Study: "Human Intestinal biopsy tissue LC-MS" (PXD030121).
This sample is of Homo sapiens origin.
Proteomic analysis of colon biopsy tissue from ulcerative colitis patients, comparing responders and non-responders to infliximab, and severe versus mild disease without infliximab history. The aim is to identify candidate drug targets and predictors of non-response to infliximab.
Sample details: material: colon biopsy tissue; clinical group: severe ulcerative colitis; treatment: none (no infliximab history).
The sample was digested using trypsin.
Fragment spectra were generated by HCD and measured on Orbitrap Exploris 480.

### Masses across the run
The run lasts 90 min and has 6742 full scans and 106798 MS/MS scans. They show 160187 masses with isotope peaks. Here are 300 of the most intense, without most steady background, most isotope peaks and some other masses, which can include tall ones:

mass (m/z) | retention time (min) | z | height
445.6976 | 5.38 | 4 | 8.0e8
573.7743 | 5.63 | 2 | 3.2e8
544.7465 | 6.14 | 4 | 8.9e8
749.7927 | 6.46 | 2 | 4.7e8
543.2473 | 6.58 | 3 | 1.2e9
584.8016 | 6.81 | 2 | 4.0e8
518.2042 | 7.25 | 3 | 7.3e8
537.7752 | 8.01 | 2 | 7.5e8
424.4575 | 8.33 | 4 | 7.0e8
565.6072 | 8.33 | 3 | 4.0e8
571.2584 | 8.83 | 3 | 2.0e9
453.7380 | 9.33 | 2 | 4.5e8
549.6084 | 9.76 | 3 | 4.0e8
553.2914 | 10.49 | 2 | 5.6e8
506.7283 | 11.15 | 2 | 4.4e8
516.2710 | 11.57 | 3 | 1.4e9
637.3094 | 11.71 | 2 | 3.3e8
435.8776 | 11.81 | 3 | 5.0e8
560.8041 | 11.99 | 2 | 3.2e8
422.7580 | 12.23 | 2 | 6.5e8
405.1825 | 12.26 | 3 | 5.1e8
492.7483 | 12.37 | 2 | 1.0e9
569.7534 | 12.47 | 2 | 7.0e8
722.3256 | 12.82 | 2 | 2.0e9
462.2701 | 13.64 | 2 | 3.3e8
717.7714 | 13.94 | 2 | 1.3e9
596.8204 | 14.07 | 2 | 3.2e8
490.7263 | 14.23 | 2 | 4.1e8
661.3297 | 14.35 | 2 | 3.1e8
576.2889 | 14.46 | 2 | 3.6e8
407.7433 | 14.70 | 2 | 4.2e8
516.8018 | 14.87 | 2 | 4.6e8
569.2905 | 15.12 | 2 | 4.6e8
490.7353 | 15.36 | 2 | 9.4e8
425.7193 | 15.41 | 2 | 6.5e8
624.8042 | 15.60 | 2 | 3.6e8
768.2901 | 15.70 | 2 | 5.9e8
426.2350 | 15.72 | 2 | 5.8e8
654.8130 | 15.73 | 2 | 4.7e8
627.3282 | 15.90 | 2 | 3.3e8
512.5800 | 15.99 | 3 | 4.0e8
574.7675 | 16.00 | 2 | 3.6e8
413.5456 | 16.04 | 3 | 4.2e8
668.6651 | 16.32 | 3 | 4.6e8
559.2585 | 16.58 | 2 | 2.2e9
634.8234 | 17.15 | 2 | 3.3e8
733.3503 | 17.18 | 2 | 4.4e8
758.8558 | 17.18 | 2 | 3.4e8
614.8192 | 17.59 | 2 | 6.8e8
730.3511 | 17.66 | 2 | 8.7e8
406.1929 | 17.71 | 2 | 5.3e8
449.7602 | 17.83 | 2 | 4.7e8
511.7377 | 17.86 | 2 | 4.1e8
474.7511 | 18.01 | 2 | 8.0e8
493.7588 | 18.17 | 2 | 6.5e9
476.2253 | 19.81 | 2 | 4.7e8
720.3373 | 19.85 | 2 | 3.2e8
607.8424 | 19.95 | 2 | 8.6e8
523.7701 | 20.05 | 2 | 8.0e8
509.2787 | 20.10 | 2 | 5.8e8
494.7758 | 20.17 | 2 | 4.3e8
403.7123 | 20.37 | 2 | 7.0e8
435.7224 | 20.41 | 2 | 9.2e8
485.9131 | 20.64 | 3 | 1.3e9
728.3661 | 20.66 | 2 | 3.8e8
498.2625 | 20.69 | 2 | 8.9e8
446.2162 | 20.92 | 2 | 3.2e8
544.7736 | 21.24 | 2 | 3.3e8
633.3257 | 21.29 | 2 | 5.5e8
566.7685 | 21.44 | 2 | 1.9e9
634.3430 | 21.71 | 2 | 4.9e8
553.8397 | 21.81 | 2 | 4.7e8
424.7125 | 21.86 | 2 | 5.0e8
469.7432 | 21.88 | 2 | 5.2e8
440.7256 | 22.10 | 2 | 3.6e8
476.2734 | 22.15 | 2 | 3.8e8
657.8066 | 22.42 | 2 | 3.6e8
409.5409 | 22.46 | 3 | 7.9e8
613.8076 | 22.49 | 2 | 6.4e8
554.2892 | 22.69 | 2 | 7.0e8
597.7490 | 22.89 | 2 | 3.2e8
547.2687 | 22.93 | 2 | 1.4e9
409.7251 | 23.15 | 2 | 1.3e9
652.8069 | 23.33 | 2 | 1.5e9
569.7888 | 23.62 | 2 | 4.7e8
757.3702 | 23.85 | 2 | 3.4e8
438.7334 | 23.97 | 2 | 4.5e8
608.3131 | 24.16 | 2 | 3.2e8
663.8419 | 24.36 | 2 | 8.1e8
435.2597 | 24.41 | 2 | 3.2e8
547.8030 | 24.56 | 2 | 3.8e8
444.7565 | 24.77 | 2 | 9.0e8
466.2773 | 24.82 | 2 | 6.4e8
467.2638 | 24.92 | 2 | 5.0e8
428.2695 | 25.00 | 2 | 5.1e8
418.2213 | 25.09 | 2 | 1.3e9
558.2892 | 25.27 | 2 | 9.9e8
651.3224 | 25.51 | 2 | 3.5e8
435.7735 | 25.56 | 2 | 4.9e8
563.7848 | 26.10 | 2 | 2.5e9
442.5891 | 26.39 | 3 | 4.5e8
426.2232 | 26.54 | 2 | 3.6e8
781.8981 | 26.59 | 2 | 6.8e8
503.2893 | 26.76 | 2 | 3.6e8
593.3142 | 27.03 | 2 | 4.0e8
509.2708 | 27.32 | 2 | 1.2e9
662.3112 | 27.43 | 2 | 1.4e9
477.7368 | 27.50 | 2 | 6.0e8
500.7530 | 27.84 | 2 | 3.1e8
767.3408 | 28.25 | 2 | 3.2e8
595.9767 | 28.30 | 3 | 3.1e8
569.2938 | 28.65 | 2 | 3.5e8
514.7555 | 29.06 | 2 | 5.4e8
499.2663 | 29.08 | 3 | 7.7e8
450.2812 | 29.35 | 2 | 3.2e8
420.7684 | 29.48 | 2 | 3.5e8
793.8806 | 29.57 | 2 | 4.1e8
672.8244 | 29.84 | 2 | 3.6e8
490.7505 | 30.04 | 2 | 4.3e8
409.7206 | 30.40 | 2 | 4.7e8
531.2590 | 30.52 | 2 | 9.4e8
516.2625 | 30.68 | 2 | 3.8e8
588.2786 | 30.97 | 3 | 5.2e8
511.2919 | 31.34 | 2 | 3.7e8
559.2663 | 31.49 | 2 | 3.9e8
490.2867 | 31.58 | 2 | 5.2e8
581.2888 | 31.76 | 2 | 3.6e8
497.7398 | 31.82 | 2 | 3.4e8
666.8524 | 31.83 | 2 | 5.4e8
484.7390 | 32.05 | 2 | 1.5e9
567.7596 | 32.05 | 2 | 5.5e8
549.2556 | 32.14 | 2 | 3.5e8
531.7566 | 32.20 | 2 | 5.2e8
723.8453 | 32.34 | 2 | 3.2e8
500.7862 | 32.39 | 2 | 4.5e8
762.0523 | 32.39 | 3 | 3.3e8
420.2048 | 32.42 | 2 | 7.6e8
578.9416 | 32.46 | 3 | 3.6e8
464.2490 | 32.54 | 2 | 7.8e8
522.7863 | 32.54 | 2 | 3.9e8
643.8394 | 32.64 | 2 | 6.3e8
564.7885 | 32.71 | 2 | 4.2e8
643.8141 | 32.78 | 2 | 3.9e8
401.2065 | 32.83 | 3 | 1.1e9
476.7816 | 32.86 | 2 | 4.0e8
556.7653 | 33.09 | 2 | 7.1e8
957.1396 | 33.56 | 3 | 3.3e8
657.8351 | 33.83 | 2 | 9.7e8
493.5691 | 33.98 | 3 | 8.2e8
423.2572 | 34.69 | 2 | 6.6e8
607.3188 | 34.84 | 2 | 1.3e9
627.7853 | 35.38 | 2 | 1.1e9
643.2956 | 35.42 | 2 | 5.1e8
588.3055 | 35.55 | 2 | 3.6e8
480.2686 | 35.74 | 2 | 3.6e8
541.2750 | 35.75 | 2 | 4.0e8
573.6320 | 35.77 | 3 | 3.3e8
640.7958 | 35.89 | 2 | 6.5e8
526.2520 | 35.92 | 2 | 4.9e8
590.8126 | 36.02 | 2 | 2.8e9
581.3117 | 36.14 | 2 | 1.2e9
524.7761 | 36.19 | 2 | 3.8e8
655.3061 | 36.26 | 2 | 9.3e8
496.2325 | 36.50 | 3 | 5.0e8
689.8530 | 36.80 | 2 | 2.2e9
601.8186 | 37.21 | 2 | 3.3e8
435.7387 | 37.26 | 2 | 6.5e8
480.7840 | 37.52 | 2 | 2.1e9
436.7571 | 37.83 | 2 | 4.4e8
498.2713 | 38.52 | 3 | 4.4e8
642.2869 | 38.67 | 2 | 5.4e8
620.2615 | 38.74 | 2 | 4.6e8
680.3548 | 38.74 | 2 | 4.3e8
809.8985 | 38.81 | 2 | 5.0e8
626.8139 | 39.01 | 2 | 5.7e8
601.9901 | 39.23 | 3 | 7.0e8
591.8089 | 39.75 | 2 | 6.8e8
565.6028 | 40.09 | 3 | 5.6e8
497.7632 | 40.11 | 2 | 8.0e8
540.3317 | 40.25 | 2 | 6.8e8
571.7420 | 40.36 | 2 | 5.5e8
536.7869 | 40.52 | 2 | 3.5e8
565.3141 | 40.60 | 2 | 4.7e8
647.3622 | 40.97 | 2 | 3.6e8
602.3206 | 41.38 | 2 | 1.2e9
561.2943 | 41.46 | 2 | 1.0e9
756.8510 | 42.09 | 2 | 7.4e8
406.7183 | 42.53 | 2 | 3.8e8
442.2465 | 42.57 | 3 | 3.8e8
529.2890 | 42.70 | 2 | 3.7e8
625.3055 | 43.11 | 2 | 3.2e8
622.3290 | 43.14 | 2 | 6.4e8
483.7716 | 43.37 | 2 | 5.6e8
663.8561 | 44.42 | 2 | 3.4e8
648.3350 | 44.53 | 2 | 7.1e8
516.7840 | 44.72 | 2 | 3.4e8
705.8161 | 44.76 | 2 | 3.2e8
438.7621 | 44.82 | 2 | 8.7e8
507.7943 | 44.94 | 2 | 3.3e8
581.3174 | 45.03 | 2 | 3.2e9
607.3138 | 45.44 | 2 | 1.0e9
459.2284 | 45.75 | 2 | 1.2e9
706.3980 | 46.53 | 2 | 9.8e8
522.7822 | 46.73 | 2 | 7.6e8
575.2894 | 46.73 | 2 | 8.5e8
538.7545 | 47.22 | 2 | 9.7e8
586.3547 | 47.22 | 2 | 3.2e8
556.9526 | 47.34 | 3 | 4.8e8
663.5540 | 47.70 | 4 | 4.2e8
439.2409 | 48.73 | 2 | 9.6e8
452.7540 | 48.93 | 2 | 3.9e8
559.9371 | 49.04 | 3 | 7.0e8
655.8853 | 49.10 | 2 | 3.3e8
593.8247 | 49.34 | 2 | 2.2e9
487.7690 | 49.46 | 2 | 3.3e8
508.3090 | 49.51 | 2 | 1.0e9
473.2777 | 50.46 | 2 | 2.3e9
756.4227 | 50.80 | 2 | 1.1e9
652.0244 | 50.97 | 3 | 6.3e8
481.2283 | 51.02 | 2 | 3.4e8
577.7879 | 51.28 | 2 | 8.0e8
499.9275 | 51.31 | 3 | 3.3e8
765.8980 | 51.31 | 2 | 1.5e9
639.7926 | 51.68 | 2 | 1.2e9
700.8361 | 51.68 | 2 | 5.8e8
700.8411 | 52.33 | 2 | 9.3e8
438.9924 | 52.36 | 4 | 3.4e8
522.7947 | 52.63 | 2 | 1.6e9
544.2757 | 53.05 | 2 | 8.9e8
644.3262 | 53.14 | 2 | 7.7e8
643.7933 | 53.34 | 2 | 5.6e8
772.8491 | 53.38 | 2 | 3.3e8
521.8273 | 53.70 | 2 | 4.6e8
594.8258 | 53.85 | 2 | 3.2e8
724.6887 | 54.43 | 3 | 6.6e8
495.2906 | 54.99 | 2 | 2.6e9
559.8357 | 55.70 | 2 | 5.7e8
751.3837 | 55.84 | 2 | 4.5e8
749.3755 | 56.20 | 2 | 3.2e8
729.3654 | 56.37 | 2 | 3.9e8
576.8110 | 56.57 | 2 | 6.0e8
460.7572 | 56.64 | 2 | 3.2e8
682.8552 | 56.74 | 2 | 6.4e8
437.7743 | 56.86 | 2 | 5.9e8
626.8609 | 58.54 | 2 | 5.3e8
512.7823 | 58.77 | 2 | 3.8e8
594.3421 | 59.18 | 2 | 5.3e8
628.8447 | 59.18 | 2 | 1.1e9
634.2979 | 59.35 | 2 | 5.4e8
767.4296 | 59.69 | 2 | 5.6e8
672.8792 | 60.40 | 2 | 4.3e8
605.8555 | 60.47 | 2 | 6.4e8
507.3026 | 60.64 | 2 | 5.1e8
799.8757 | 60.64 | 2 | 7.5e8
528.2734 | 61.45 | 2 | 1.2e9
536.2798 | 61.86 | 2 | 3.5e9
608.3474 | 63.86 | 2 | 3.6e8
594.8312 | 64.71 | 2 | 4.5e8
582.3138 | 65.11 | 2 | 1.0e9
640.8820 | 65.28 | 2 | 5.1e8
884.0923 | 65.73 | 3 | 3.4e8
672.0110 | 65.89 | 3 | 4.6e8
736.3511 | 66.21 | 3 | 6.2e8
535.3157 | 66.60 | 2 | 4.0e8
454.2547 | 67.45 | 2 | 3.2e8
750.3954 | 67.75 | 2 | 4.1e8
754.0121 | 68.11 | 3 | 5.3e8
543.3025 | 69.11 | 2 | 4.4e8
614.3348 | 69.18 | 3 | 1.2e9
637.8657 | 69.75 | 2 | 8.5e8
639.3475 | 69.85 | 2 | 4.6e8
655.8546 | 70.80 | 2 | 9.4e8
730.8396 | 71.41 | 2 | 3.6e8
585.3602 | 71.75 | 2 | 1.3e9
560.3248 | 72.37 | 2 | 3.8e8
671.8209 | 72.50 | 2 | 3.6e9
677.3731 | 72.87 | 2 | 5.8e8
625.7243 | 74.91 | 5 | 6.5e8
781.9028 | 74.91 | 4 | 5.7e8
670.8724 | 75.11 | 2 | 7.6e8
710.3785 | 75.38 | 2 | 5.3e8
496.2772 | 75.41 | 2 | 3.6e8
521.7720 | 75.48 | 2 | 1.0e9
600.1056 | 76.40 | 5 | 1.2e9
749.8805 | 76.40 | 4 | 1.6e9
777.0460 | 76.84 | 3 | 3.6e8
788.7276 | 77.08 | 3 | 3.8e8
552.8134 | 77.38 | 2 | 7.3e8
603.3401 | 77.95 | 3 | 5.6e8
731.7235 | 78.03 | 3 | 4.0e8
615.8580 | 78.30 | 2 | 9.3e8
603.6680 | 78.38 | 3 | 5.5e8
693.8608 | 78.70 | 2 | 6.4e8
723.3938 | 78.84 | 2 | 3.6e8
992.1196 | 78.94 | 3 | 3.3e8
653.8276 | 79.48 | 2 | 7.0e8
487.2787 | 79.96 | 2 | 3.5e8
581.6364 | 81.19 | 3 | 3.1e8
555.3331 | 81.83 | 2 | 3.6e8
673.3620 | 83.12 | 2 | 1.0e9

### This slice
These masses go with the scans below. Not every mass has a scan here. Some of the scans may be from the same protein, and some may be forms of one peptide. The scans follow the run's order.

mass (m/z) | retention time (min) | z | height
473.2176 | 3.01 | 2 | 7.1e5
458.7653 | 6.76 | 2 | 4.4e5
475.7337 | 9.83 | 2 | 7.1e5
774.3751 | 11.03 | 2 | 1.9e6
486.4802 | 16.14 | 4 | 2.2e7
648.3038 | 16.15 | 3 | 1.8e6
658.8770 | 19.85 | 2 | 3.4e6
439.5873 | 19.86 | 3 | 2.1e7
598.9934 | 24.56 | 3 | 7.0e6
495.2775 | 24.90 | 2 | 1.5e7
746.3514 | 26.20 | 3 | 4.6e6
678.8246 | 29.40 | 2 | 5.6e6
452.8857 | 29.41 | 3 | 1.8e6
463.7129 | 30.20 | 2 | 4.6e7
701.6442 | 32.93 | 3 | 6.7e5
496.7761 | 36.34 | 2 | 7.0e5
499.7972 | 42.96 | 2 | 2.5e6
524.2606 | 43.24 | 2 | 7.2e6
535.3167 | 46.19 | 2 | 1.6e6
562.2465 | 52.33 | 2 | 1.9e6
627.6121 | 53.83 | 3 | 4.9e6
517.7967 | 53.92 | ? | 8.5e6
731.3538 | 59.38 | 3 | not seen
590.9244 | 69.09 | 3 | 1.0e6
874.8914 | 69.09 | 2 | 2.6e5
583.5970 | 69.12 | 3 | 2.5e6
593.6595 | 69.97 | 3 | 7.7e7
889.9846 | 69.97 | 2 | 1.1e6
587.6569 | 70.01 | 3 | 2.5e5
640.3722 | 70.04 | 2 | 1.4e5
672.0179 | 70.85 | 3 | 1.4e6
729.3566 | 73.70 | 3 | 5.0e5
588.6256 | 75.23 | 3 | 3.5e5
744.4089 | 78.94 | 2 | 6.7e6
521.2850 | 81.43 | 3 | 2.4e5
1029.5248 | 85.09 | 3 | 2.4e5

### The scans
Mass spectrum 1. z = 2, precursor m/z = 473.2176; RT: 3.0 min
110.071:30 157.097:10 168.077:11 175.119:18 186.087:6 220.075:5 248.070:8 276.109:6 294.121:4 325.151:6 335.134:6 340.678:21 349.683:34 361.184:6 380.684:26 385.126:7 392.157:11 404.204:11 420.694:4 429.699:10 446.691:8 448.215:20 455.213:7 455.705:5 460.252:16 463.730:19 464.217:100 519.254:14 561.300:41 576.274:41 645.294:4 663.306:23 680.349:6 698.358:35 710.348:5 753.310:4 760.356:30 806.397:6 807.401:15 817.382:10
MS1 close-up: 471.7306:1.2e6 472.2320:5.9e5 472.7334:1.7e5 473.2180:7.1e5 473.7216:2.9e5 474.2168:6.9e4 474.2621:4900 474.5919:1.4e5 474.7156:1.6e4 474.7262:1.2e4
Candidate: SC(cam)HTAVDR
Match confidence: medium
Next best: none close
Peak identities: 175.119 -> y1; 460.252 -> y4; 561.300 -> y5; 698.358 -> y6; 349.683 -> y6^2+; 429.699 -> y7^2+; 248.070 -> b2; 385.126 -> b3; 680.349 -> y6-18; 340.678 -> y6-18^2+; 420.694 -> y7-18^2+; 220.075 -> a2; 110.071 -> imm(H)

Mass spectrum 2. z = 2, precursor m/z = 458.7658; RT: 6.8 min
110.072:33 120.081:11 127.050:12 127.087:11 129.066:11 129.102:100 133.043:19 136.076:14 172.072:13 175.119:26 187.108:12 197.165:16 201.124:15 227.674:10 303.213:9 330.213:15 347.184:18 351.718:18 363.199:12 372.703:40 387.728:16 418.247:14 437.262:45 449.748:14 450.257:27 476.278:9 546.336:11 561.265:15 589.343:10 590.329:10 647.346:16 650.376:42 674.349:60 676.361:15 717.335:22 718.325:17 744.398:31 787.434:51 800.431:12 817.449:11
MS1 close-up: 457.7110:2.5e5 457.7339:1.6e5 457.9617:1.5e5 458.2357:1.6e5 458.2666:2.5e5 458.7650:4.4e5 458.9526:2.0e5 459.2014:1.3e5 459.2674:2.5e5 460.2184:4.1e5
Candidate: VDIK(carb)DRK
Match confidence: very low
Next best: (carb)-VDIKDRK [very low]
Peak identities, taking the likeliest candidate: 303.213 -> y2; 418.247 -> y3; 589.343 -> y4; 351.718 -> y5^2+; 817.449 -> y6; 129.102 -> y1-18; 800.431 -> y6-17; 187.108 -> a2; 450.257 -> prec-17^2+

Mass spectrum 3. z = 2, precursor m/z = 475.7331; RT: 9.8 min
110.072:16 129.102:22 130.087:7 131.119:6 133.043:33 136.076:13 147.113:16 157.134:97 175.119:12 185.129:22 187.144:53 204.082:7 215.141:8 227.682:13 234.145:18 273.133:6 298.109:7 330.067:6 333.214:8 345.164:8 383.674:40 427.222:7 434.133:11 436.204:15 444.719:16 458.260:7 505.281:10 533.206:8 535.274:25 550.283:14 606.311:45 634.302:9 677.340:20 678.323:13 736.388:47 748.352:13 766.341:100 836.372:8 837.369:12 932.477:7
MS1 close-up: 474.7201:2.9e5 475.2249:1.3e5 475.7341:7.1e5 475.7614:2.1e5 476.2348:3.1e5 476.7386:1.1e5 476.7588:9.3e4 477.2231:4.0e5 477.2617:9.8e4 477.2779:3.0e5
Candidate: ALC(cam)ASDVSK
Match confidence: high
Next best: none close
Peak identities: 147.113 -> y1; 234.145 -> y2; 333.214 -> y3; 535.274 -> y5; 606.311 -> y6; 766.341 -> y7; 383.674 -> y7^2+; 185.129 -> b2; 129.102 -> y1-18; 130.087 -> y1-17; 157.134 -> a2; 434.133 -> int. C(cam)ASD; 133.043 -> imm(C(cam))

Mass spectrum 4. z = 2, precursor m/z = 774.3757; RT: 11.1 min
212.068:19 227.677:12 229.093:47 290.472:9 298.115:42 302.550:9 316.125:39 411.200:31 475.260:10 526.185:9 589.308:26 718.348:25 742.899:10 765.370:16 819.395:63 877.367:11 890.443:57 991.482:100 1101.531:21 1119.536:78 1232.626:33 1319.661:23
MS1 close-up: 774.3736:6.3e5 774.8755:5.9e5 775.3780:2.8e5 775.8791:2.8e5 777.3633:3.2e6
Candidate: NNSLQTATENTQAR
Match confidence: high
Next best: none close
Peak identities: 475.260 -> y4; 589.308 -> y5; 718.348 -> y6; 819.395 -> y7; 890.443 -> y8; 991.482 -> y9; 1119.536 -> y10; 1232.626 -> y11; 1319.661 -> y12; 229.093 -> b2; 316.125 -> b3; 1101.531 -> y10-18; 212.068 -> b2-17; 298.115 -> b3-18; 411.200 -> b4-18; 765.370 -> prec-18^2+

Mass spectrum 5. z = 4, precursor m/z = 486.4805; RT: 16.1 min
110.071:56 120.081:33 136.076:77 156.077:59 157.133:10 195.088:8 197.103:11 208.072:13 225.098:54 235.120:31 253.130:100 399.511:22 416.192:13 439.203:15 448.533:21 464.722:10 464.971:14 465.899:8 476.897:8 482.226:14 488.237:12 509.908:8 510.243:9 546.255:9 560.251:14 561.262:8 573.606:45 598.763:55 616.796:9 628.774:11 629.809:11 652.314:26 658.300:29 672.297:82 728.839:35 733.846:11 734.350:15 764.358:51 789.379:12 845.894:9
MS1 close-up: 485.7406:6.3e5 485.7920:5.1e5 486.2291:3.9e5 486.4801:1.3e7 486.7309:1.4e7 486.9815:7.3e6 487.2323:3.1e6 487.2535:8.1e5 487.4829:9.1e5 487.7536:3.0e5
Candidate: SHHGEHERPEFIAYPH
Match confidence: high
Next best: none close
Peak identities: 156.077 -> y1; 253.130 -> y2; 416.192 -> y3; 629.809 -> y10^2+; 465.899 -> y11^3+; 573.606 -> y14^3+; 464.722 -> y15^4+; 225.098 -> b2; 598.763 -> b10^2+; 399.511 -> b10^3+; 672.297 -> b11^2+; 448.533 -> b11^3+; 728.839 -> b12^2+; 764.358 -> b13^2+; 509.908 -> b13^3+; 845.894 -> b14^2+; 235.120 -> y2-18; 197.103 -> a2; 482.226 -> prec-17^4+; 195.088 -> int. HG; 110.071 -> imm(H); 120.081 -> imm(F); 136.076 -> imm(Y); 464.971 -> y15^4+ iso1; 510.243 -> b13^3+ iso1

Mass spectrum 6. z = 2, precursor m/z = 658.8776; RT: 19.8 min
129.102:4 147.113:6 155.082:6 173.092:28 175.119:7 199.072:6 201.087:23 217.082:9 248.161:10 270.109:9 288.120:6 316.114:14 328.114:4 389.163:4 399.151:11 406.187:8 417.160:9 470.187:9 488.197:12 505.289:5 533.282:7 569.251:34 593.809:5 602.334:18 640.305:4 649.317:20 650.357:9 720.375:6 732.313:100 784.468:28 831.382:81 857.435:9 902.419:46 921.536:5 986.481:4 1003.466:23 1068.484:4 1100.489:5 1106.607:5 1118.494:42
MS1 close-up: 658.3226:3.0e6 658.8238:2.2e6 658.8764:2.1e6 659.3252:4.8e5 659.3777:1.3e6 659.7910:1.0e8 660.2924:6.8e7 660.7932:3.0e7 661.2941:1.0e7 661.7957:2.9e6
Candidate: LPANHPLLTGQR
Match confidence: fairly high
Next best: none close
Peak identities: 175.119 -> y1; 784.468 -> y7; 921.536 -> y8; 1106.607 -> y10; 602.334 -> y11^2+; 533.282 -> b5; 505.289 -> a5; 650.357 -> prec-17^2+
Probably mixed in: AEDTAVYYC(cam)AR [z=2] - 201.087 -> b2; 316.114 -> b3; 406.187 -> y3; 417.160 -> b4; 488.197 -> b5; 569.251 -> y4; 732.313 -> y5; 831.382 -> y6; 902.419 -> y7; 1003.466 -> y8; 1118.494 -> y9

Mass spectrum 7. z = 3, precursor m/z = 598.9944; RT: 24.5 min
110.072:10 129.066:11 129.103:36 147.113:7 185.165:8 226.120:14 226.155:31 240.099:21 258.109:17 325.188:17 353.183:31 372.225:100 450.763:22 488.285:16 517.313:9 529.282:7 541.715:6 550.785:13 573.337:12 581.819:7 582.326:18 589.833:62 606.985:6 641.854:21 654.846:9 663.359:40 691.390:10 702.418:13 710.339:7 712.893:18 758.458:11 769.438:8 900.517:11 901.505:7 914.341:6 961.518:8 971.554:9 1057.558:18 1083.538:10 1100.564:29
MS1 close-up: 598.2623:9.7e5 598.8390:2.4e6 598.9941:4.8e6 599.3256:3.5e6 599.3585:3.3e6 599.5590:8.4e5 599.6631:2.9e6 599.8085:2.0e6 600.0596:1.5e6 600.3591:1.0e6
Candidate: EQIVPKPEEEVAQK(carb)K
Match confidence: very low
Next best: EQIVPK(carb)PEEEVAQKK [very low]
Peak identities, taking the likeliest candidate: 147.113 -> y1; 517.313 -> y4; 1100.564 -> y9; 550.785 -> y9^2+; 663.359 -> y11^2+; 712.893 -> y12^2+; 769.438 -> y13^2+; 258.109 -> b2; 129.103 -> y1-18; 1083.538 -> y9-17; 654.846 -> y11-17^2+; 240.099 -> b2-18; 353.183 -> b3-18; 710.339 -> int. PKPEEE

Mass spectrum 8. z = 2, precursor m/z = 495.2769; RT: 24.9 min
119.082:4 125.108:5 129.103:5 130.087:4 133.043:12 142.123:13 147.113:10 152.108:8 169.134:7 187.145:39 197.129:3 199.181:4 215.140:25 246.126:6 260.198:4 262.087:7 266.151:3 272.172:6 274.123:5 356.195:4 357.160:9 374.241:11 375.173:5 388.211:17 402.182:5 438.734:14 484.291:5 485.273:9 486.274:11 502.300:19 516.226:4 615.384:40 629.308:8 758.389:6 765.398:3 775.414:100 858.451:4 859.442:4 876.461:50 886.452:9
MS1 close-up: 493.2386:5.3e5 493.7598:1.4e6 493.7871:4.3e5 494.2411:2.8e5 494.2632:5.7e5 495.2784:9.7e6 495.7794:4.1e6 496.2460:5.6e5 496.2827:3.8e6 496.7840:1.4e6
Candidate: LTC(cam)LQNLK
Match confidence: high
Next best: none close
Peak identities: 147.113 -> y1; 260.198 -> y2; 374.241 -> y3; 502.300 -> y4; 615.384 -> y5; 775.414 -> y6; 388.211 -> y6^2+; 876.461 -> y7; 438.734 -> y7^2+; 215.140 -> b2; 375.173 -> b3; 129.103 -> y1-18; 130.087 -> y1-17; 484.291 -> y4-18; 485.273 -> y4-17; 758.389 -> y6-17; 858.451 -> y7-18; 859.442 -> y7-17; 197.129 -> b2-18; 357.160 -> b3-18; 187.145 -> a2; 486.274 -> prec-18^2+; 246.126 -> int. C(cam)L-28; 262.087 -> int. TC(cam); 274.123 -> int. C(cam)L; 356.195 -> int. LQN; 402.182 -> int. C(cam)LQ; 516.226 -> int. C(cam)LQN; 133.043 -> imm(C(cam))

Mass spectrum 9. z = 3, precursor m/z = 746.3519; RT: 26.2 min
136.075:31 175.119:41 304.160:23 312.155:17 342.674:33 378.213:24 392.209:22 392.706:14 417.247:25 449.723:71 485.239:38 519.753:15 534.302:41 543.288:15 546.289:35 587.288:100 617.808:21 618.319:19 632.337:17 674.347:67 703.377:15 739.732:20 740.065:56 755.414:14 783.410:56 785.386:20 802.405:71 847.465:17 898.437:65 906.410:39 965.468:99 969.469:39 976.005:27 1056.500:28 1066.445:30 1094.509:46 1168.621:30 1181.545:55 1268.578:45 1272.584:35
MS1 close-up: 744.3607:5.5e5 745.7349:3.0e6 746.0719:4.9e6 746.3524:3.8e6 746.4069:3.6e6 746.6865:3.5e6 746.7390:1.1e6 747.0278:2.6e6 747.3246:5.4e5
Candidate: RQTSGGPVDASSEYQQELER
Match confidence: high
Next best: none close
Peak identities: 175.119 -> y1; 304.160 -> y2; 417.247 -> y3; 546.289 -> y4; 674.347 -> y5; 802.405 -> y6; 965.468 -> y7; 1094.509 -> y8; 1181.545 -> y9; 1268.578 -> y10; 587.288 -> b6; 342.674 -> b7^2+; 783.410 -> b8; 392.209 -> b8^2+; 898.437 -> b9; 449.723 -> b9^2+; 969.469 -> b10; 485.239 -> b10^2+; 1056.500 -> b11; 1272.584 -> b13; 785.386 -> y6-17; 392.706 -> y6-18^2+; 519.753 -> b11-18^2+; 755.414 -> a8; 312.155 -> int. PVD; 136.075 -> imm(Y)

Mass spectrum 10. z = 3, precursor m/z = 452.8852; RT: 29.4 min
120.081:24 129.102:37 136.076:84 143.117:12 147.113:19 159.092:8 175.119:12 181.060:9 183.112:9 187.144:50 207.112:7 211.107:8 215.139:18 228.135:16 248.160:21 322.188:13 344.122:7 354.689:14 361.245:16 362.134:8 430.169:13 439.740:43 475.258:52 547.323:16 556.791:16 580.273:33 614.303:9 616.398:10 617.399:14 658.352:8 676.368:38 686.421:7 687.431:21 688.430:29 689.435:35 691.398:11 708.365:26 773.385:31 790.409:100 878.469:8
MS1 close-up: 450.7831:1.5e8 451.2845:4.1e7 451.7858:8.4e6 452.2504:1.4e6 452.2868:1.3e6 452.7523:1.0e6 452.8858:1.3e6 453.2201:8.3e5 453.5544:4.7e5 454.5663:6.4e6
Candidate: EDYAGLKEEFR
Match confidence: high
Next best: none close
Peak identities: 175.119 -> y1; 322.188 -> y2; 580.273 -> y4; 708.365 -> y5; 354.689 -> y5^2+; 878.469 -> y7; 439.740 -> y7^2+; 475.258 -> y8^2+; 556.791 -> y9^2+; 614.303 -> y10^2+; 120.081 -> imm(F); 136.076 -> imm(Y)
Probably mixed in: INEWLTK [z=2] - 147.113 -> y1; 228.135 -> b2; 248.160 -> y2; 361.245 -> y3; 547.323 -> y4; 676.368 -> y5; 790.409 -> y6

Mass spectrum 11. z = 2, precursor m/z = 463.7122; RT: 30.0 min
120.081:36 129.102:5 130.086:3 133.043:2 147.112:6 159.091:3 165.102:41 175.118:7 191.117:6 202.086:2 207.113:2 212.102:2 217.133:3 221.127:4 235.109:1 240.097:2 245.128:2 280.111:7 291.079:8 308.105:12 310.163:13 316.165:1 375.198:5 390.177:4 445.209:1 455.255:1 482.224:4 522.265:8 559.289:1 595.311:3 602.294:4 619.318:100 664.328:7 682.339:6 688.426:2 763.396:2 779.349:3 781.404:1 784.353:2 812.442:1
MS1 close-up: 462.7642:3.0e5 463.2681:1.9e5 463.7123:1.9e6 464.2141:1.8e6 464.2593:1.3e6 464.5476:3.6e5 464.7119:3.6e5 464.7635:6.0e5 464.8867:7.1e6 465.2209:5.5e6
Candidate: FC(cam)PFAER
Match confidence: high
Next best: none close
Peak identities: 175.118 -> y1; 375.198 -> y3; 522.265 -> y4; 619.318 -> y5; 310.163 -> y5^2+; 779.349 -> y6; 390.177 -> y6^2+; 308.105 -> b2; 602.294 -> y5-17; 280.111 -> a2; 217.133 -> int. PF-28; 245.128 -> int. PF; 316.165 -> int. PFA; 445.209 -> int. PFAE; 120.081 -> imm(F); 133.043 -> imm(C(cam))

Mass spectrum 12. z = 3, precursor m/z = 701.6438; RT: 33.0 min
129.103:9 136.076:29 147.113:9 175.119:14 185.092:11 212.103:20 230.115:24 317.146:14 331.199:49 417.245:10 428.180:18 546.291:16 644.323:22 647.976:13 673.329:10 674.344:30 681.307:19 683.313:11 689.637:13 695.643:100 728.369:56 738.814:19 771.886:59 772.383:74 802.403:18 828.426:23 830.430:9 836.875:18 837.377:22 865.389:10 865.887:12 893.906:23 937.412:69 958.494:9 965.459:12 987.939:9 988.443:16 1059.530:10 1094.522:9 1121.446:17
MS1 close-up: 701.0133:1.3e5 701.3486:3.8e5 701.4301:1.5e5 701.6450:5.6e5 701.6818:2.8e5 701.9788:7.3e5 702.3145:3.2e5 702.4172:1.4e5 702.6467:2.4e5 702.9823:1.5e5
Compared with scan 9, this peptide measures about 134.12 Da lighter. Recurring here: that scan's y1, y3, y4, y5, y6 and y7.
Candidate: QTSGGPVDASSEYQQELER with a sodium ion in place of a proton (+21.982 Da); the site is not settled
Match confidence: fairly high
Next best: none close
Peak identities: 175.119 -> y1; 417.245 -> y3; 546.291 -> y4; 674.344 -> y5; 802.403 -> y6; 965.459 -> y7; 681.307 -> y11^2+; 738.814 -> y12^2+; 836.875 -> y14^2+; 865.389 -> y15^2+; 893.906 -> y16^2+; 937.412 -> y17^2+; 987.939 -> y18^2+; 230.115 -> b2; 317.146 -> b3; 212.103 -> b2-18; 1121.446 -> b12-17; 695.643 -> prec-18^3+; 136.076 -> imm(Y); 837.377 -> y14^2+ iso1; 865.887 -> y15^2+ iso1; 988.443 -> y18^2+ iso1

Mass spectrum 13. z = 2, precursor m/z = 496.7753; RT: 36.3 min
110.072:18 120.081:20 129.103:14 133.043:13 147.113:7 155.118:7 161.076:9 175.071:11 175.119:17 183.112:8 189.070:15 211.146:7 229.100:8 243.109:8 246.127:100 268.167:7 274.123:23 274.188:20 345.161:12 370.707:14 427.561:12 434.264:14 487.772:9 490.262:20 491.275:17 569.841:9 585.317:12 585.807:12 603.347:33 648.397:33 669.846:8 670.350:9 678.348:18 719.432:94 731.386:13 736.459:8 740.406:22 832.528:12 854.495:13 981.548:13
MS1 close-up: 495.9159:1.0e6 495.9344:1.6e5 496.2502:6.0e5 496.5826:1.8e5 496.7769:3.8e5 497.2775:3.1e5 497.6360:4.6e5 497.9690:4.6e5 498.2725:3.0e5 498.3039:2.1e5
Candidate: C(cam)LATLSSLK
Match confidence: high
Next best: none close
Peak identities: 147.113 -> y1; 434.264 -> y4; 648.397 -> y6; 719.432 -> y7; 832.528 -> y8; 274.123 -> b2; 345.161 -> b3; 129.103 -> y1-18; 133.043 -> a1; 246.127 -> a2; 487.772 -> prec-18^2+; 175.071 -> int. SS
Probably mixed in: MGQGMGAIHLSEVR [z=3] - 175.119 -> y1; 189.070 -> b2; 274.188 -> y2; 490.262 -> y4; 603.347 -> y5; 740.406 -> y6; 981.548 -> y9

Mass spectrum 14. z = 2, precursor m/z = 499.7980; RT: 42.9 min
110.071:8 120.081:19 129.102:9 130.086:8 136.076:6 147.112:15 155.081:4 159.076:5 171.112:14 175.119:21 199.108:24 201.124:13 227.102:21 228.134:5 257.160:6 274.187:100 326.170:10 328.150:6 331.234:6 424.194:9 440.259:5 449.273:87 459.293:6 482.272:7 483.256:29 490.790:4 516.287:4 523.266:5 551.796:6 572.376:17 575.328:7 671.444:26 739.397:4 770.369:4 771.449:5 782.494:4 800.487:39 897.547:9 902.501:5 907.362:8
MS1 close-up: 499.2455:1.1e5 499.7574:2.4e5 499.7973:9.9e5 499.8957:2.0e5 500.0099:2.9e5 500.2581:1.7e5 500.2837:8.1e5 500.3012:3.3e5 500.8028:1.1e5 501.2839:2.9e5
Candidate: TPEVLQALK
Match confidence: high
Next best: none close
Peak identities: 147.112 -> y1; 331.234 -> y3; 459.293 -> y4; 572.376 -> y5; 671.444 -> y6; 800.487 -> y7; 897.547 -> y8; 449.273 -> y8^2+; 199.108 -> b2; 328.150 -> b3; 739.397 -> b7; 129.102 -> y1-18; 130.086 -> y1-17; 171.112 -> a2; 490.790 -> prec-18^2+; 227.102 -> int. PE; 326.170 -> int. PEV

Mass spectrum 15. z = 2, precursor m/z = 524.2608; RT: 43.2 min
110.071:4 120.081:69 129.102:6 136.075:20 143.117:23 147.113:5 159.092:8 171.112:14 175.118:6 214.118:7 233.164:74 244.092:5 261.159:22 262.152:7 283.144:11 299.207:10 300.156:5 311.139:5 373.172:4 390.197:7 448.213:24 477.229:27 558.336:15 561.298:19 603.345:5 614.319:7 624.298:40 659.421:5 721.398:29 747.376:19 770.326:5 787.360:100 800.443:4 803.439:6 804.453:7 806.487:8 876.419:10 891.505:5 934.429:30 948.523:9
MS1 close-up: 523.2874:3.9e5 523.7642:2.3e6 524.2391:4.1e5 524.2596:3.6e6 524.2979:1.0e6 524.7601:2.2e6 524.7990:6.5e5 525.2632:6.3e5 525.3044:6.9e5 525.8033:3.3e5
Candidate: LFYFSNEK
Match confidence: high
Next best: none close
Peak identities: 147.113 -> y1; 390.197 -> y3; 477.229 -> y4; 624.298 -> y5; 787.360 -> y6; 934.429 -> y7; 261.159 -> b2; 129.102 -> y1-18; 373.172 -> y3-17; 233.164 -> a2; 244.092 -> int. NE; 283.144 -> int. FY-28; 311.139 -> int. FY; 120.081 -> imm(F); 136.075 -> imm(Y)

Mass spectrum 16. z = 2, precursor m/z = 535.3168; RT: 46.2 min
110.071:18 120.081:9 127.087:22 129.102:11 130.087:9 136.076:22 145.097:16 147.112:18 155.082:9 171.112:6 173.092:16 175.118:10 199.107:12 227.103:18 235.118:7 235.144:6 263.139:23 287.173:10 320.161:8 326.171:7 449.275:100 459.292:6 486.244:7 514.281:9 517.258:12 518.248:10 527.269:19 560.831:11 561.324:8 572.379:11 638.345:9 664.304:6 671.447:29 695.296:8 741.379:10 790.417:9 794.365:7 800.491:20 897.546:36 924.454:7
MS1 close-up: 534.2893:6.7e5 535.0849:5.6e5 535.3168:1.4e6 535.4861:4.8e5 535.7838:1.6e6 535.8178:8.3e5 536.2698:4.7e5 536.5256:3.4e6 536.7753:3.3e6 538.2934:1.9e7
Against scan 14, the neutral mass is about 71.04 Da heavier. Recurring here: scan 14's y1, y4, y5, y6, y7, y8 and y8^2+.
Candidate: ATPEVLQALK
Match confidence: high
Next best: none close
Peak identities: 147.112 -> y1; 459.292 -> y4; 572.379 -> y5; 671.447 -> y6; 800.491 -> y7; 897.546 -> y8; 449.275 -> y8^2+; 173.092 -> b2; 129.102 -> y1-18; 130.087 -> y1-17; 155.082 -> b2-18; 145.097 -> a2; 171.112 -> int. TP-28; 199.107 -> int. TP; 227.103 -> int. PE; 326.171 -> int. PEV

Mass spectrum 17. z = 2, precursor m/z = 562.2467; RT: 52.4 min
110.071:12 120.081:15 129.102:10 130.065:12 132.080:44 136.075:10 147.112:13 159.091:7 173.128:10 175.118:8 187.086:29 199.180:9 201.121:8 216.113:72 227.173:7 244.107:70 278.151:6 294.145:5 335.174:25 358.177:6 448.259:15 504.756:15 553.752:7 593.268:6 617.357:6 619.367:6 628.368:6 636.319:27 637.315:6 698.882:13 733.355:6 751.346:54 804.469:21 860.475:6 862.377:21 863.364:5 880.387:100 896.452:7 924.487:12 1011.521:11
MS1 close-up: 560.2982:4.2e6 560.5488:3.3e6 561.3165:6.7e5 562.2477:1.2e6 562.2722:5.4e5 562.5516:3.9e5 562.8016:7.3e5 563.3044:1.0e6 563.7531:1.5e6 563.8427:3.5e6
Candidate: GWEDGMLGMK
Match confidence: high
Next best: none close
Peak identities: 147.112 -> y1; 278.151 -> y2; 335.174 -> y3; 448.259 -> y4; 636.319 -> y6; 751.346 -> y7; 880.387 -> y8; 244.107 -> b2; 129.102 -> y1-18; 862.377 -> y8-18; 863.364 -> y8-17; 216.113 -> a2; 159.091 -> imm(W)

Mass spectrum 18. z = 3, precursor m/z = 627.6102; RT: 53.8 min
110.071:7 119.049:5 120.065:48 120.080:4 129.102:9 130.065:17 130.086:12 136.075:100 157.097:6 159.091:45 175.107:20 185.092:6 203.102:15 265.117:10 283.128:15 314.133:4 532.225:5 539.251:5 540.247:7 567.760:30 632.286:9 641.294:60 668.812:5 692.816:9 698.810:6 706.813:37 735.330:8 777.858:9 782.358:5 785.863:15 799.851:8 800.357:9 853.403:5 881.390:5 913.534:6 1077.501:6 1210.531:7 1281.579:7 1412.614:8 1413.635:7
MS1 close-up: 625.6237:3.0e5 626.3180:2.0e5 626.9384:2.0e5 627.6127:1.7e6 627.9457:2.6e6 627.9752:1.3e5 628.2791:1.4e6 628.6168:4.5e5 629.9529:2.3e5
Candidate: TTEEALHASHGFMWYT
Match confidence: high
Next best: none close
Peak identities: 120.065 -> y1; 283.128 -> y2; 203.102 -> b2; 532.225 -> b5; 782.358 -> b7; 853.403 -> b8; 1077.501 -> b10; 539.251 -> b10^2+; 567.760 -> b11^2+; 1281.579 -> b12; 641.294 -> b12^2+; 1412.614 -> b13; 706.813 -> b13^2+; 799.851 -> b14^2+; 881.390 -> b15^2+; 265.117 -> y2-18; 185.092 -> b2-18; 314.133 -> b3-18; 632.286 -> b12-18^2+; 175.107 -> a2; 110.071 -> imm(H); 120.080 -> imm(F); 136.075 -> imm(Y); 159.091 -> imm(W); 800.357 -> b14^2+ iso1

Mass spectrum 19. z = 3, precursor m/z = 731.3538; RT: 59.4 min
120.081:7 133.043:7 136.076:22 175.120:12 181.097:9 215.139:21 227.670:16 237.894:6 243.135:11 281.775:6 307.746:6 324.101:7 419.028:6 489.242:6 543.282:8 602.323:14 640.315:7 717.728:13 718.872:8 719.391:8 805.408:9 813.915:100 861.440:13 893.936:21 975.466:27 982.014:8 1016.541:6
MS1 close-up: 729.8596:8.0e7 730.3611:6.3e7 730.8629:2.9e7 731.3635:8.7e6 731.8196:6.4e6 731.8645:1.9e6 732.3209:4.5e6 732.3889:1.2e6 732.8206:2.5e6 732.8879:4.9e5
Candidate: EIYC(cam)PAPPQIDNGIIQGER plus a sodium ion in place of a proton (+21.982 Da), site not determined
Match confidence: low
Next best: none close
Peak identities: 175.120 -> y1; 181.097 -> y3^2+; 489.242 -> y4; 602.323 -> y5; 813.915 -> y15^2+; 893.936 -> y16^2+; 975.466 -> y17^2+; 243.135 -> b2; 805.408 -> y15-17^2+; 215.139 -> a2; 324.101 -> int. YC(cam); 133.043 -> imm(C(cam)); 136.076 -> imm(Y)

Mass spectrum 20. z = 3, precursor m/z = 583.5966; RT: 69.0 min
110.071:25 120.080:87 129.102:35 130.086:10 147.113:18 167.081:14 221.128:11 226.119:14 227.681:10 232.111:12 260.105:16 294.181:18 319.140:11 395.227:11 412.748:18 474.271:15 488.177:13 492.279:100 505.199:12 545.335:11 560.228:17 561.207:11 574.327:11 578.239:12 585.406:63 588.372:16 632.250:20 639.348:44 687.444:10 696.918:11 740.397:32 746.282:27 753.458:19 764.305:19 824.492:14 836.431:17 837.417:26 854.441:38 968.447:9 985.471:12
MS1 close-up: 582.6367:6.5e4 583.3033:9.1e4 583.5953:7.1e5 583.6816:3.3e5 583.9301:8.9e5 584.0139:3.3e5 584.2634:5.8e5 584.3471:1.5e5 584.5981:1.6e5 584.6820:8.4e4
Candidate: QMFGNADMNTFPTFK
Match confidence: high
Next best: none close
Peak identities: 147.113 -> y1; 294.181 -> y2; 395.227 -> y3; 492.279 -> y4; 639.348 -> y5; 740.397 -> y6; 854.441 -> y7; 985.471 -> y8; 260.105 -> b2; 578.239 -> b5; 764.305 -> b7; 129.102 -> y1-18; 130.086 -> y1-17; 474.271 -> y4-18; 836.431 -> y7-18; 837.417 -> y7-17; 968.447 -> y8-17; 560.228 -> b5-18; 561.207 -> b5-17; 632.250 -> b6-17; 746.282 -> b7-18; 232.111 -> a2; 319.140 -> int. FGN; 120.080 -> imm(F)

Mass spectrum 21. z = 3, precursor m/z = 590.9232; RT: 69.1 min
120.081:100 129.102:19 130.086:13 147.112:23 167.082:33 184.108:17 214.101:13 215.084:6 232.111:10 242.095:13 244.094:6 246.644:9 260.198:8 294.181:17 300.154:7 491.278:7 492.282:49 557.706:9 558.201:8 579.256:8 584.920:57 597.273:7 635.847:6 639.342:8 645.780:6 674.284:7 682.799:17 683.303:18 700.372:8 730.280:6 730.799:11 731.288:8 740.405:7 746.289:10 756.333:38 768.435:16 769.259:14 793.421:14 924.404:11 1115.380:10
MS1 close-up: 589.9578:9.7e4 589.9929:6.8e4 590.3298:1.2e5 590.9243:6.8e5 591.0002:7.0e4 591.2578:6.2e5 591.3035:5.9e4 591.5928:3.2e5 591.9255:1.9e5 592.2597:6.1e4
Relative to scan 20, this peptide measures about 21.98 Da heavier. Shared peaks include scan 20's y1, y2, y4 and y6.
Candidate: QMFGNADMNTFPTFK plus a sodium ion in place of a proton (+21.982 Da), site not determined
Match confidence: fairly high
Next best: none close
Peak identities: 147.112 -> y1; 294.181 -> y2; 492.282 -> y4; 246.644 -> y4^2+; 740.405 -> y6; 597.273 -> y10^2+; 682.799 -> y12^2+; 756.333 -> y13^2+; 129.102 -> y1-18; 130.086 -> y1-17; 645.780 -> y11-17^2+; 674.284 -> y12-17^2+; 242.095 -> b2-18; 769.259 -> b7-17; 1115.380 -> b10-17; 232.111 -> a2; 584.920 -> prec-18^3+; 120.081 -> imm(F); 683.303 -> y12^2+ iso1

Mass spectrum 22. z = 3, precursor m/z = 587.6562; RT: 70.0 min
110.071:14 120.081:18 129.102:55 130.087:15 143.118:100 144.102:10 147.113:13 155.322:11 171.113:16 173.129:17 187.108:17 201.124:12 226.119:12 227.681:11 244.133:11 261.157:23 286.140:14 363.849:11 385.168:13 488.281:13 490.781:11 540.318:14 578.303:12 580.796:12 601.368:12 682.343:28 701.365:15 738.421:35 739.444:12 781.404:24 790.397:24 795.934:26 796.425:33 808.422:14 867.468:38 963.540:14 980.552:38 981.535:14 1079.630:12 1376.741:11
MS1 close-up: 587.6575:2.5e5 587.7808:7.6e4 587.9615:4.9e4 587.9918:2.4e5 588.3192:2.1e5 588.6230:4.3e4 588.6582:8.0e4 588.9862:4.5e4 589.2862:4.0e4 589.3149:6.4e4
Candidate: GLDVD(-h2o)SLVIEHIQVNK
Match confidence: low
Next best: GLDVDS(-h2o)LVIEHIQVNK [very low]
Peak identities, taking the likeliest candidate: 147.113 -> y1; 261.157 -> y2; 488.281 -> y4; 601.368 -> y5; 738.421 -> y6; 867.468 -> y7; 980.552 -> y8; 490.781 -> y8^2+; 1079.630 -> y9; 540.318 -> y9^2+; 1376.741 -> y12; 795.934 -> y14^2+; 171.113 -> b2; 286.140 -> b3; 682.343 -> b7; 781.404 -> b8; 580.796 -> b11^2+; 701.365 -> b13^2+; 129.102 -> y1-18; 130.087 -> y1-17; 244.133 -> y2-17; 963.540 -> y8-17; 143.118 -> a2; 173.129 -> int. SL-28; 201.124 -> int. SL; 110.071 -> imm(H)

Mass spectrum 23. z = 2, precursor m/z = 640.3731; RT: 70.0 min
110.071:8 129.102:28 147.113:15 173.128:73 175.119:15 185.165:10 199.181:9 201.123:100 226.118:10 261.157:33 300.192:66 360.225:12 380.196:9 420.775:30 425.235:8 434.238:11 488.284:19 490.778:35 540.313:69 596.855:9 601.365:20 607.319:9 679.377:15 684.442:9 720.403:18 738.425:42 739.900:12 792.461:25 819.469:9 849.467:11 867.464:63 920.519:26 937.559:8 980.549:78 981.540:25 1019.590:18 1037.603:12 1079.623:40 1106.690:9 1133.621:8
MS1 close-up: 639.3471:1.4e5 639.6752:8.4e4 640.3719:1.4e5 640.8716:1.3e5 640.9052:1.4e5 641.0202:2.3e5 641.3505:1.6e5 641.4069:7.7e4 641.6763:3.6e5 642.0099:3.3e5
Candidate: SLVIEHIQVNK
Match confidence: high
Next best: none close
Peak identities: 147.113 -> y1; 261.157 -> y2; 360.225 -> y3; 488.284 -> y4; 601.365 -> y5; 738.425 -> y6; 867.464 -> y7; 434.238 -> y7^2+; 980.549 -> y8; 490.778 -> y8^2+; 1079.623 -> y9; 540.313 -> y9^2+; 596.855 -> y10^2+; 201.123 -> b2; 300.192 -> b3; 679.377 -> b6; 792.461 -> b7; 920.519 -> b8; 1019.590 -> b9; 1133.621 -> b10; 129.102 -> y1-18; 849.467 -> y7-18; 425.235 -> y7-18^2+; 173.128 -> a2; 110.071 -> imm(H)

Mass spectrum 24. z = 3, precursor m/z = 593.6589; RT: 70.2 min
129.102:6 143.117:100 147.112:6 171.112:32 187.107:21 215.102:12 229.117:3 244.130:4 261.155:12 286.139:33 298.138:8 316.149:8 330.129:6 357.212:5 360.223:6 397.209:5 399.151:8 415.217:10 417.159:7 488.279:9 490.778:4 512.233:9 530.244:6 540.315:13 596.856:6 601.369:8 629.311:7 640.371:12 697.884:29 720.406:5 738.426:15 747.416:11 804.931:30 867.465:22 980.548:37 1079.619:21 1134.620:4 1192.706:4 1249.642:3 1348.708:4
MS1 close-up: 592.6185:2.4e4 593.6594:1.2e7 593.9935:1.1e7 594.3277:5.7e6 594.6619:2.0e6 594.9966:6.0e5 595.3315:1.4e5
Compared with scan 23, the neutral mass is about 499.22 Da heavier. Recurring here: that scan's y5, y6, y7, y8, y8^2+, y9, y9^2+ and y10^2+.
Candidate: GLDVDSLVIEHIQVNK
Match confidence: high
Next best: none close
Peak identities: 147.112 -> y1; 261.155 -> y2; 360.223 -> y3; 488.279 -> y4; 601.369 -> y5; 738.426 -> y6; 867.465 -> y7; 980.548 -> y8; 490.778 -> y8^2+; 1079.619 -> y9; 540.315 -> y9^2+; 1192.706 -> y10; 596.856 -> y10^2+; 640.371 -> y11^2+; 697.884 -> y12^2+; 747.416 -> y13^2+; 804.931 -> y14^2+; 171.112 -> b2; 286.139 -> b3; 129.102 -> y1-18; 244.130 -> y2-17; 143.117 -> a2; 187.107 -> int. DV-28; 215.102 -> int. DV; 229.117 -> int. LD; 298.138 -> int. DSL-18; 316.149 -> int. DSL; 330.129 -> int. DVD; 415.217 -> int. VDSL; 417.159 -> int. DVDS

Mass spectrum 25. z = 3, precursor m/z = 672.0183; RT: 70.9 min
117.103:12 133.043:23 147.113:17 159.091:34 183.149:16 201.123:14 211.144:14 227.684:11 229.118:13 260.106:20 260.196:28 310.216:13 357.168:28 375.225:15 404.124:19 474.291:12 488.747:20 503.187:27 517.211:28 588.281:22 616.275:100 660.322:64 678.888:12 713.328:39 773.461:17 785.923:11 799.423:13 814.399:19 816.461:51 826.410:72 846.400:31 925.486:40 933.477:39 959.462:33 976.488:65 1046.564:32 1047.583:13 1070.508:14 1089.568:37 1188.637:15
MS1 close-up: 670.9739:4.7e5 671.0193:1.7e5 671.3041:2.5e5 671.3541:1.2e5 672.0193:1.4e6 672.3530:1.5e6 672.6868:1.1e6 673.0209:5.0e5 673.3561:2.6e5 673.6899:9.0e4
Candidate: VC(cam)ENIPIVLC(cam)GNK(carb)VDIK
Match confidence: fairly high
Next best: none close
Peak identities: 147.113 -> y1; 260.196 -> y2; 375.225 -> y3; 474.291 -> y4; 816.461 -> y7; 976.488 -> y8; 488.747 -> y8^2+; 1089.568 -> y9; 1188.637 -> y10; 260.106 -> b2; 503.187 -> b4; 616.275 -> b5; 713.328 -> b6; 826.410 -> b7; 925.486 -> b8; 799.423 -> y7-17; 959.462 -> y8-17; 588.281 -> a5; 183.149 -> int. IP-28; 201.123 -> int. DI-28; 211.144 -> int. IP; 229.118 -> int. DI; 404.124 -> int. C(cam)EN; 133.043 -> imm(C(cam))

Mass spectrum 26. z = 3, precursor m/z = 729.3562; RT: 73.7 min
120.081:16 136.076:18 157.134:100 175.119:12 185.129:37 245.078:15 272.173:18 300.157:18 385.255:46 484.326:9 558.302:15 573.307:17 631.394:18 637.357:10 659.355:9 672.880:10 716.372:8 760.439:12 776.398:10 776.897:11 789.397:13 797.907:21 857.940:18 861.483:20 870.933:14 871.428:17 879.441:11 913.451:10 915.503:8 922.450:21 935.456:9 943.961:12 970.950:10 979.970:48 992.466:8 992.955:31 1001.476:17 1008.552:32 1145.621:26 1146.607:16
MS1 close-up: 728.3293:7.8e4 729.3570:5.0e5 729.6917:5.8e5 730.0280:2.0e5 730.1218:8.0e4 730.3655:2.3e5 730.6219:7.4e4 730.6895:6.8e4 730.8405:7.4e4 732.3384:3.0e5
Candidate: ALDEYYDK(carb)HFTEFVPLR
Match confidence: medium
Next best: none close
Peak identities: 175.119 -> y1; 385.255 -> y3; 484.326 -> y4; 631.394 -> y5; 760.439 -> y6; 861.483 -> y7; 1008.552 -> y8; 1145.621 -> y9; 573.307 -> y9^2+; 716.372 -> y11^2+; 797.907 -> y12^2+; 879.441 -> y13^2+; 943.961 -> y14^2+; 1001.476 -> y15^2+; 185.129 -> b2; 300.157 -> b3; 789.397 -> y12-17^2+; 870.933 -> y13-17^2+; 935.456 -> y14-17^2+; 992.466 -> y15-18^2+; 992.955 -> y15-17^2+; 157.134 -> a2; 245.078 -> int. DE; 120.081 -> imm(F); 136.076 -> imm(Y); 871.428 -> y13-17^2+ iso1

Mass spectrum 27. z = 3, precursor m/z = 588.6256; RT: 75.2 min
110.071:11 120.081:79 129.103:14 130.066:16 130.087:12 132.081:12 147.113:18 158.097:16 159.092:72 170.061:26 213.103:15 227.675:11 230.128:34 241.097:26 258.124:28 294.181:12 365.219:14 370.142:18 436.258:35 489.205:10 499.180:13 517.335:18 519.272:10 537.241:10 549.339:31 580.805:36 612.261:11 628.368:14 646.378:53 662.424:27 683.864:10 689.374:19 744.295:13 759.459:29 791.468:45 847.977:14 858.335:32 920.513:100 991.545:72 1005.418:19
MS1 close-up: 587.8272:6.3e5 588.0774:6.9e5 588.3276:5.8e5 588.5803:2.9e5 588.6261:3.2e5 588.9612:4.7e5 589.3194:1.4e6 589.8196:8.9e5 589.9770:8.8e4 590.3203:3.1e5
Candidate: DSQHFENFLETIGVK
Match confidence: fairly high
Next best: none close
Peak identities: 147.113 -> y1; 517.335 -> y5; 646.378 -> y6; 759.459 -> y7; 744.295 -> b6; 858.335 -> b7; 129.103 -> y1-18; 130.087 -> y1-17; 628.368 -> y6-18; 110.071 -> imm(H); 120.081 -> imm(F)
Probably mixed in: WAEELIAAFK [z=2] - 258.124 -> b2; 294.181 -> y2; 365.219 -> y3; 436.258 -> y4; 549.339 -> y5; 662.424 -> y6; 791.468 -> y7; 920.513 -> y8; 991.545 -> y9

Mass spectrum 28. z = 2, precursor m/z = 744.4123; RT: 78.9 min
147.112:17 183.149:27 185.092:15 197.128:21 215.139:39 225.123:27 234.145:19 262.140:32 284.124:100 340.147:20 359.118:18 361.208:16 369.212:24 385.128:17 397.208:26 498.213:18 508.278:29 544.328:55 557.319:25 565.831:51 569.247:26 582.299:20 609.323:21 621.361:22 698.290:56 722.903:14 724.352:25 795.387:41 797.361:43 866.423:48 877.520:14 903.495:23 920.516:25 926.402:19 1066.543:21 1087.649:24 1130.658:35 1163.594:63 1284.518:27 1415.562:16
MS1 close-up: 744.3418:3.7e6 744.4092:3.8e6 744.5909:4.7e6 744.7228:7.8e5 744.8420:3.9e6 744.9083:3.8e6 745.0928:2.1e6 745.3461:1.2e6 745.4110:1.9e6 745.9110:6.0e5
Candidate: ELDPIQK(carb)LFVDK
Match confidence: fairly high
Next best: none close
Peak identities: 147.112 -> y1; 262.140 -> y2; 361.208 -> y3; 508.278 -> y4; 621.361 -> y5; 920.516 -> y7; 1130.658 -> y9; 565.831 -> y9^2+; 903.495 -> y7-17; 557.319 -> y9-17^2+; 225.123 -> b2-18; 340.147 -> b3-18; 215.139 -> a2

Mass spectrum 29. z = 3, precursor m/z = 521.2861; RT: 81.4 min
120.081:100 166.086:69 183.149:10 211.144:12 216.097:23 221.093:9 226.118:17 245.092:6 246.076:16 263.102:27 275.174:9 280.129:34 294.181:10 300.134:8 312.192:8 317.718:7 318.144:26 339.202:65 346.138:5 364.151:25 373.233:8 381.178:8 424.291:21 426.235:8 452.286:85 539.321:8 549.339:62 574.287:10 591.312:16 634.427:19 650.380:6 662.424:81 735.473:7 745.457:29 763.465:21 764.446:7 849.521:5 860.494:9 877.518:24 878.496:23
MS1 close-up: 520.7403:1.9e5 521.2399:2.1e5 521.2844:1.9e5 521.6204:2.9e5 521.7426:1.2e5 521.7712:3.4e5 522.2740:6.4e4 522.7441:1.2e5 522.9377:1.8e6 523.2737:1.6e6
Candidate: MPRIDADLKLDFK
Match confidence: fairly high
Next best: none close
Peak identities: 294.181 -> y2; 650.380 -> y5; 763.465 -> y6; 878.496 -> y7; 745.457 -> y6-18; 373.233 -> y6-18^2+; 860.494 -> y7-18; 120.081 -> imm(F)

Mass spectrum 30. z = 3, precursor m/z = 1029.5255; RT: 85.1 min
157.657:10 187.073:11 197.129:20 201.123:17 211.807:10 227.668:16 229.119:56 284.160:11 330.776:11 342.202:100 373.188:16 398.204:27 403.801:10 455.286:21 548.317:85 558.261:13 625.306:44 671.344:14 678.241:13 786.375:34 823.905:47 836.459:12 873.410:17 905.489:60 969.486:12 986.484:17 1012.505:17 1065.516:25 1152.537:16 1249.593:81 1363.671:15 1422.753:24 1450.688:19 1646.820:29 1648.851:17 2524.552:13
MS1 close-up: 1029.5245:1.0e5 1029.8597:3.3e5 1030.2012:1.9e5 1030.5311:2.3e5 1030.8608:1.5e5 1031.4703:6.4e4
Candidate: DILLPFQGQLDSIPVSNPSC(cam)PM(ox)IPLYR
Match confidence: fairly high
Next best: none close
Peak identities: 548.317 -> y4; 905.489 -> y7; 1065.516 -> y8; 1152.537 -> y9; 1249.593 -> y10; 625.306 -> y10^2+; 1363.671 -> y11; 1450.688 -> y12; 1646.820 -> y14; 823.905 -> y14^2+; 229.119 -> b2; 342.202 -> b3; 455.286 -> b4; 1422.753 -> b13-18; 201.123 -> a2; 197.129 -> int. PV; 284.160 -> int. PVS; 373.188 -> int. PFQ; 398.204 -> int. PVSN

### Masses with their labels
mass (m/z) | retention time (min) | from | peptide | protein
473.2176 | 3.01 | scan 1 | SC(cam)HTAVDR (uncertain) | LTF, if the peptide is right
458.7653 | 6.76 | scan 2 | VDIK(carb)DRK (only a guess) | RAN, if the peptide is right
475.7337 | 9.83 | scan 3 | ALC(cam)ASDVSK | TWSG1
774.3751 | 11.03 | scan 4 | NNSLQTATENTQAR | FKBP15
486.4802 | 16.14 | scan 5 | SHHGEHERPEFIAYPH | COX6A1
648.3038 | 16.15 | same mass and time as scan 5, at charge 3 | SHHGEHERPEFIAYPH | COX6A1
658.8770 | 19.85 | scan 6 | LPANHPLLTGQR | ATP6V1A
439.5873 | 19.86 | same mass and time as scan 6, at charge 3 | LPANHPLLTGQR | ATP6V1A
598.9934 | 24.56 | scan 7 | EQIVPKPEEEVAQK(carb)K (only a guess) | RPL17, if the peptide is right
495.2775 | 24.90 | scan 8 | LTC(cam)LQNLK | CD55
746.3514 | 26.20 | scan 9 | RQTSGGPVDASSEYQQELER | ATP5PF
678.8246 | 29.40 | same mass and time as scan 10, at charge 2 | EDYAGLKEEFR | GSTO1
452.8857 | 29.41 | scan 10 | EDYAGLKEEFR | GSTO1
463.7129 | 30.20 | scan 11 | FC(cam)PFAER | GSTO1
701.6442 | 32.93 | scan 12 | QTSGGPVDASSEYQQELER with a sodium ion in place of a proton (+21.982 Da); the site is not settled | ATP5PF
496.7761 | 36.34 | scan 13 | C(cam)LATLSSLK | TEP1
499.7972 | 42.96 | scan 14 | TPEVLQALK | ARSA
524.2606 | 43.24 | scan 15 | LFYFSNEK | TRAM1
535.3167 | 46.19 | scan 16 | ATPEVLQALK | ARSA
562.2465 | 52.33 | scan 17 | GWEDGMLGMK | FKBP15
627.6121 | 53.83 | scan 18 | TTEEALHASHGFMWYT | NDUFA13
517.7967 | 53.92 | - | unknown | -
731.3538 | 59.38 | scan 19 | EIYC(cam)PAPPQIDNGIIQGER with a sodium ion in place of a proton (+21.982 Da); the site is not settled (only a guess) | CD55, if the peptide is right
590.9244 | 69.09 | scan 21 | QMFGNADMNTFPTFK with a sodium ion in place of a proton (+21.982 Da) (unlocalised) | ATP5PF
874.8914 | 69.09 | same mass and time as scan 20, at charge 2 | QMFGNADMNTFPTFK | ATP5PF
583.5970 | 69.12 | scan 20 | QMFGNADMNTFPTFK | ATP5PF
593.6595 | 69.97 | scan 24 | GLDVDSLVIEHIQVNK | RPL17
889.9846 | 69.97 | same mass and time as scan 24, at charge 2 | GLDVDSLVIEHIQVNK | RPL17
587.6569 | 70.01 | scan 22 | GLDVD(-h2o)SLVIEHIQVNK (site uncertain) | RPL17
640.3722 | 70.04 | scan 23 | SLVIEHIQVNK | RPL17
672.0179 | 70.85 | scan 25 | VC(cam)ENIPIVLC(cam)GNK(carb)VDIK | RAN
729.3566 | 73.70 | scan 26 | ALDEYYDK(carb)HFTEFVPLR (uncertain) | ATP6V1A, if the peptide is right
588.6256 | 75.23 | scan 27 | DSQHFENFLETIGVK | CCM2
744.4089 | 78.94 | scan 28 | ELDPIQK(carb)LFVDK | ATP5PF
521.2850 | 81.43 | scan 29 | MPRIDADLKLDFK | GMPR
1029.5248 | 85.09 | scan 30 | DILLPFQGQLDSIPVSNPSC(cam)PM(ox)IPLYR | CPM

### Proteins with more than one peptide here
- Scans 4 and 17: 2 peptides of FK506-binding protein 15 (FKBP15, Q5T1M5). These scans cover residues 240-249 and 617-630 of its 1219 residues.
- Scans 9, 12, 20, 21 and 28: 4 peptides of ATP synthase peripheral stalk subunit F6, mitochondrial (ATP5PF, P18859). These scans cover residues 35-46, 54-73 and 80-94 of its 108 residues.
- Scans 10 and 11: 2 peptides of Glutathione S-transferase omega-1 (GSTO1, P78417). These scans cover residues 31-37 and 137-147 of its 241 residues.
- Scans 14 and 16: 2 peptides of Arylsulfatase A (ARSA, P15289). These scans cover residues 448-457 of its 507 residues.
- Scans 22, 23 and 24: 2 peptides of Large ribosomal subunit protein uL22 (RPL17, P18621). These scans cover residues 106-121 of its 184 residues. Scan 7 may belong here too.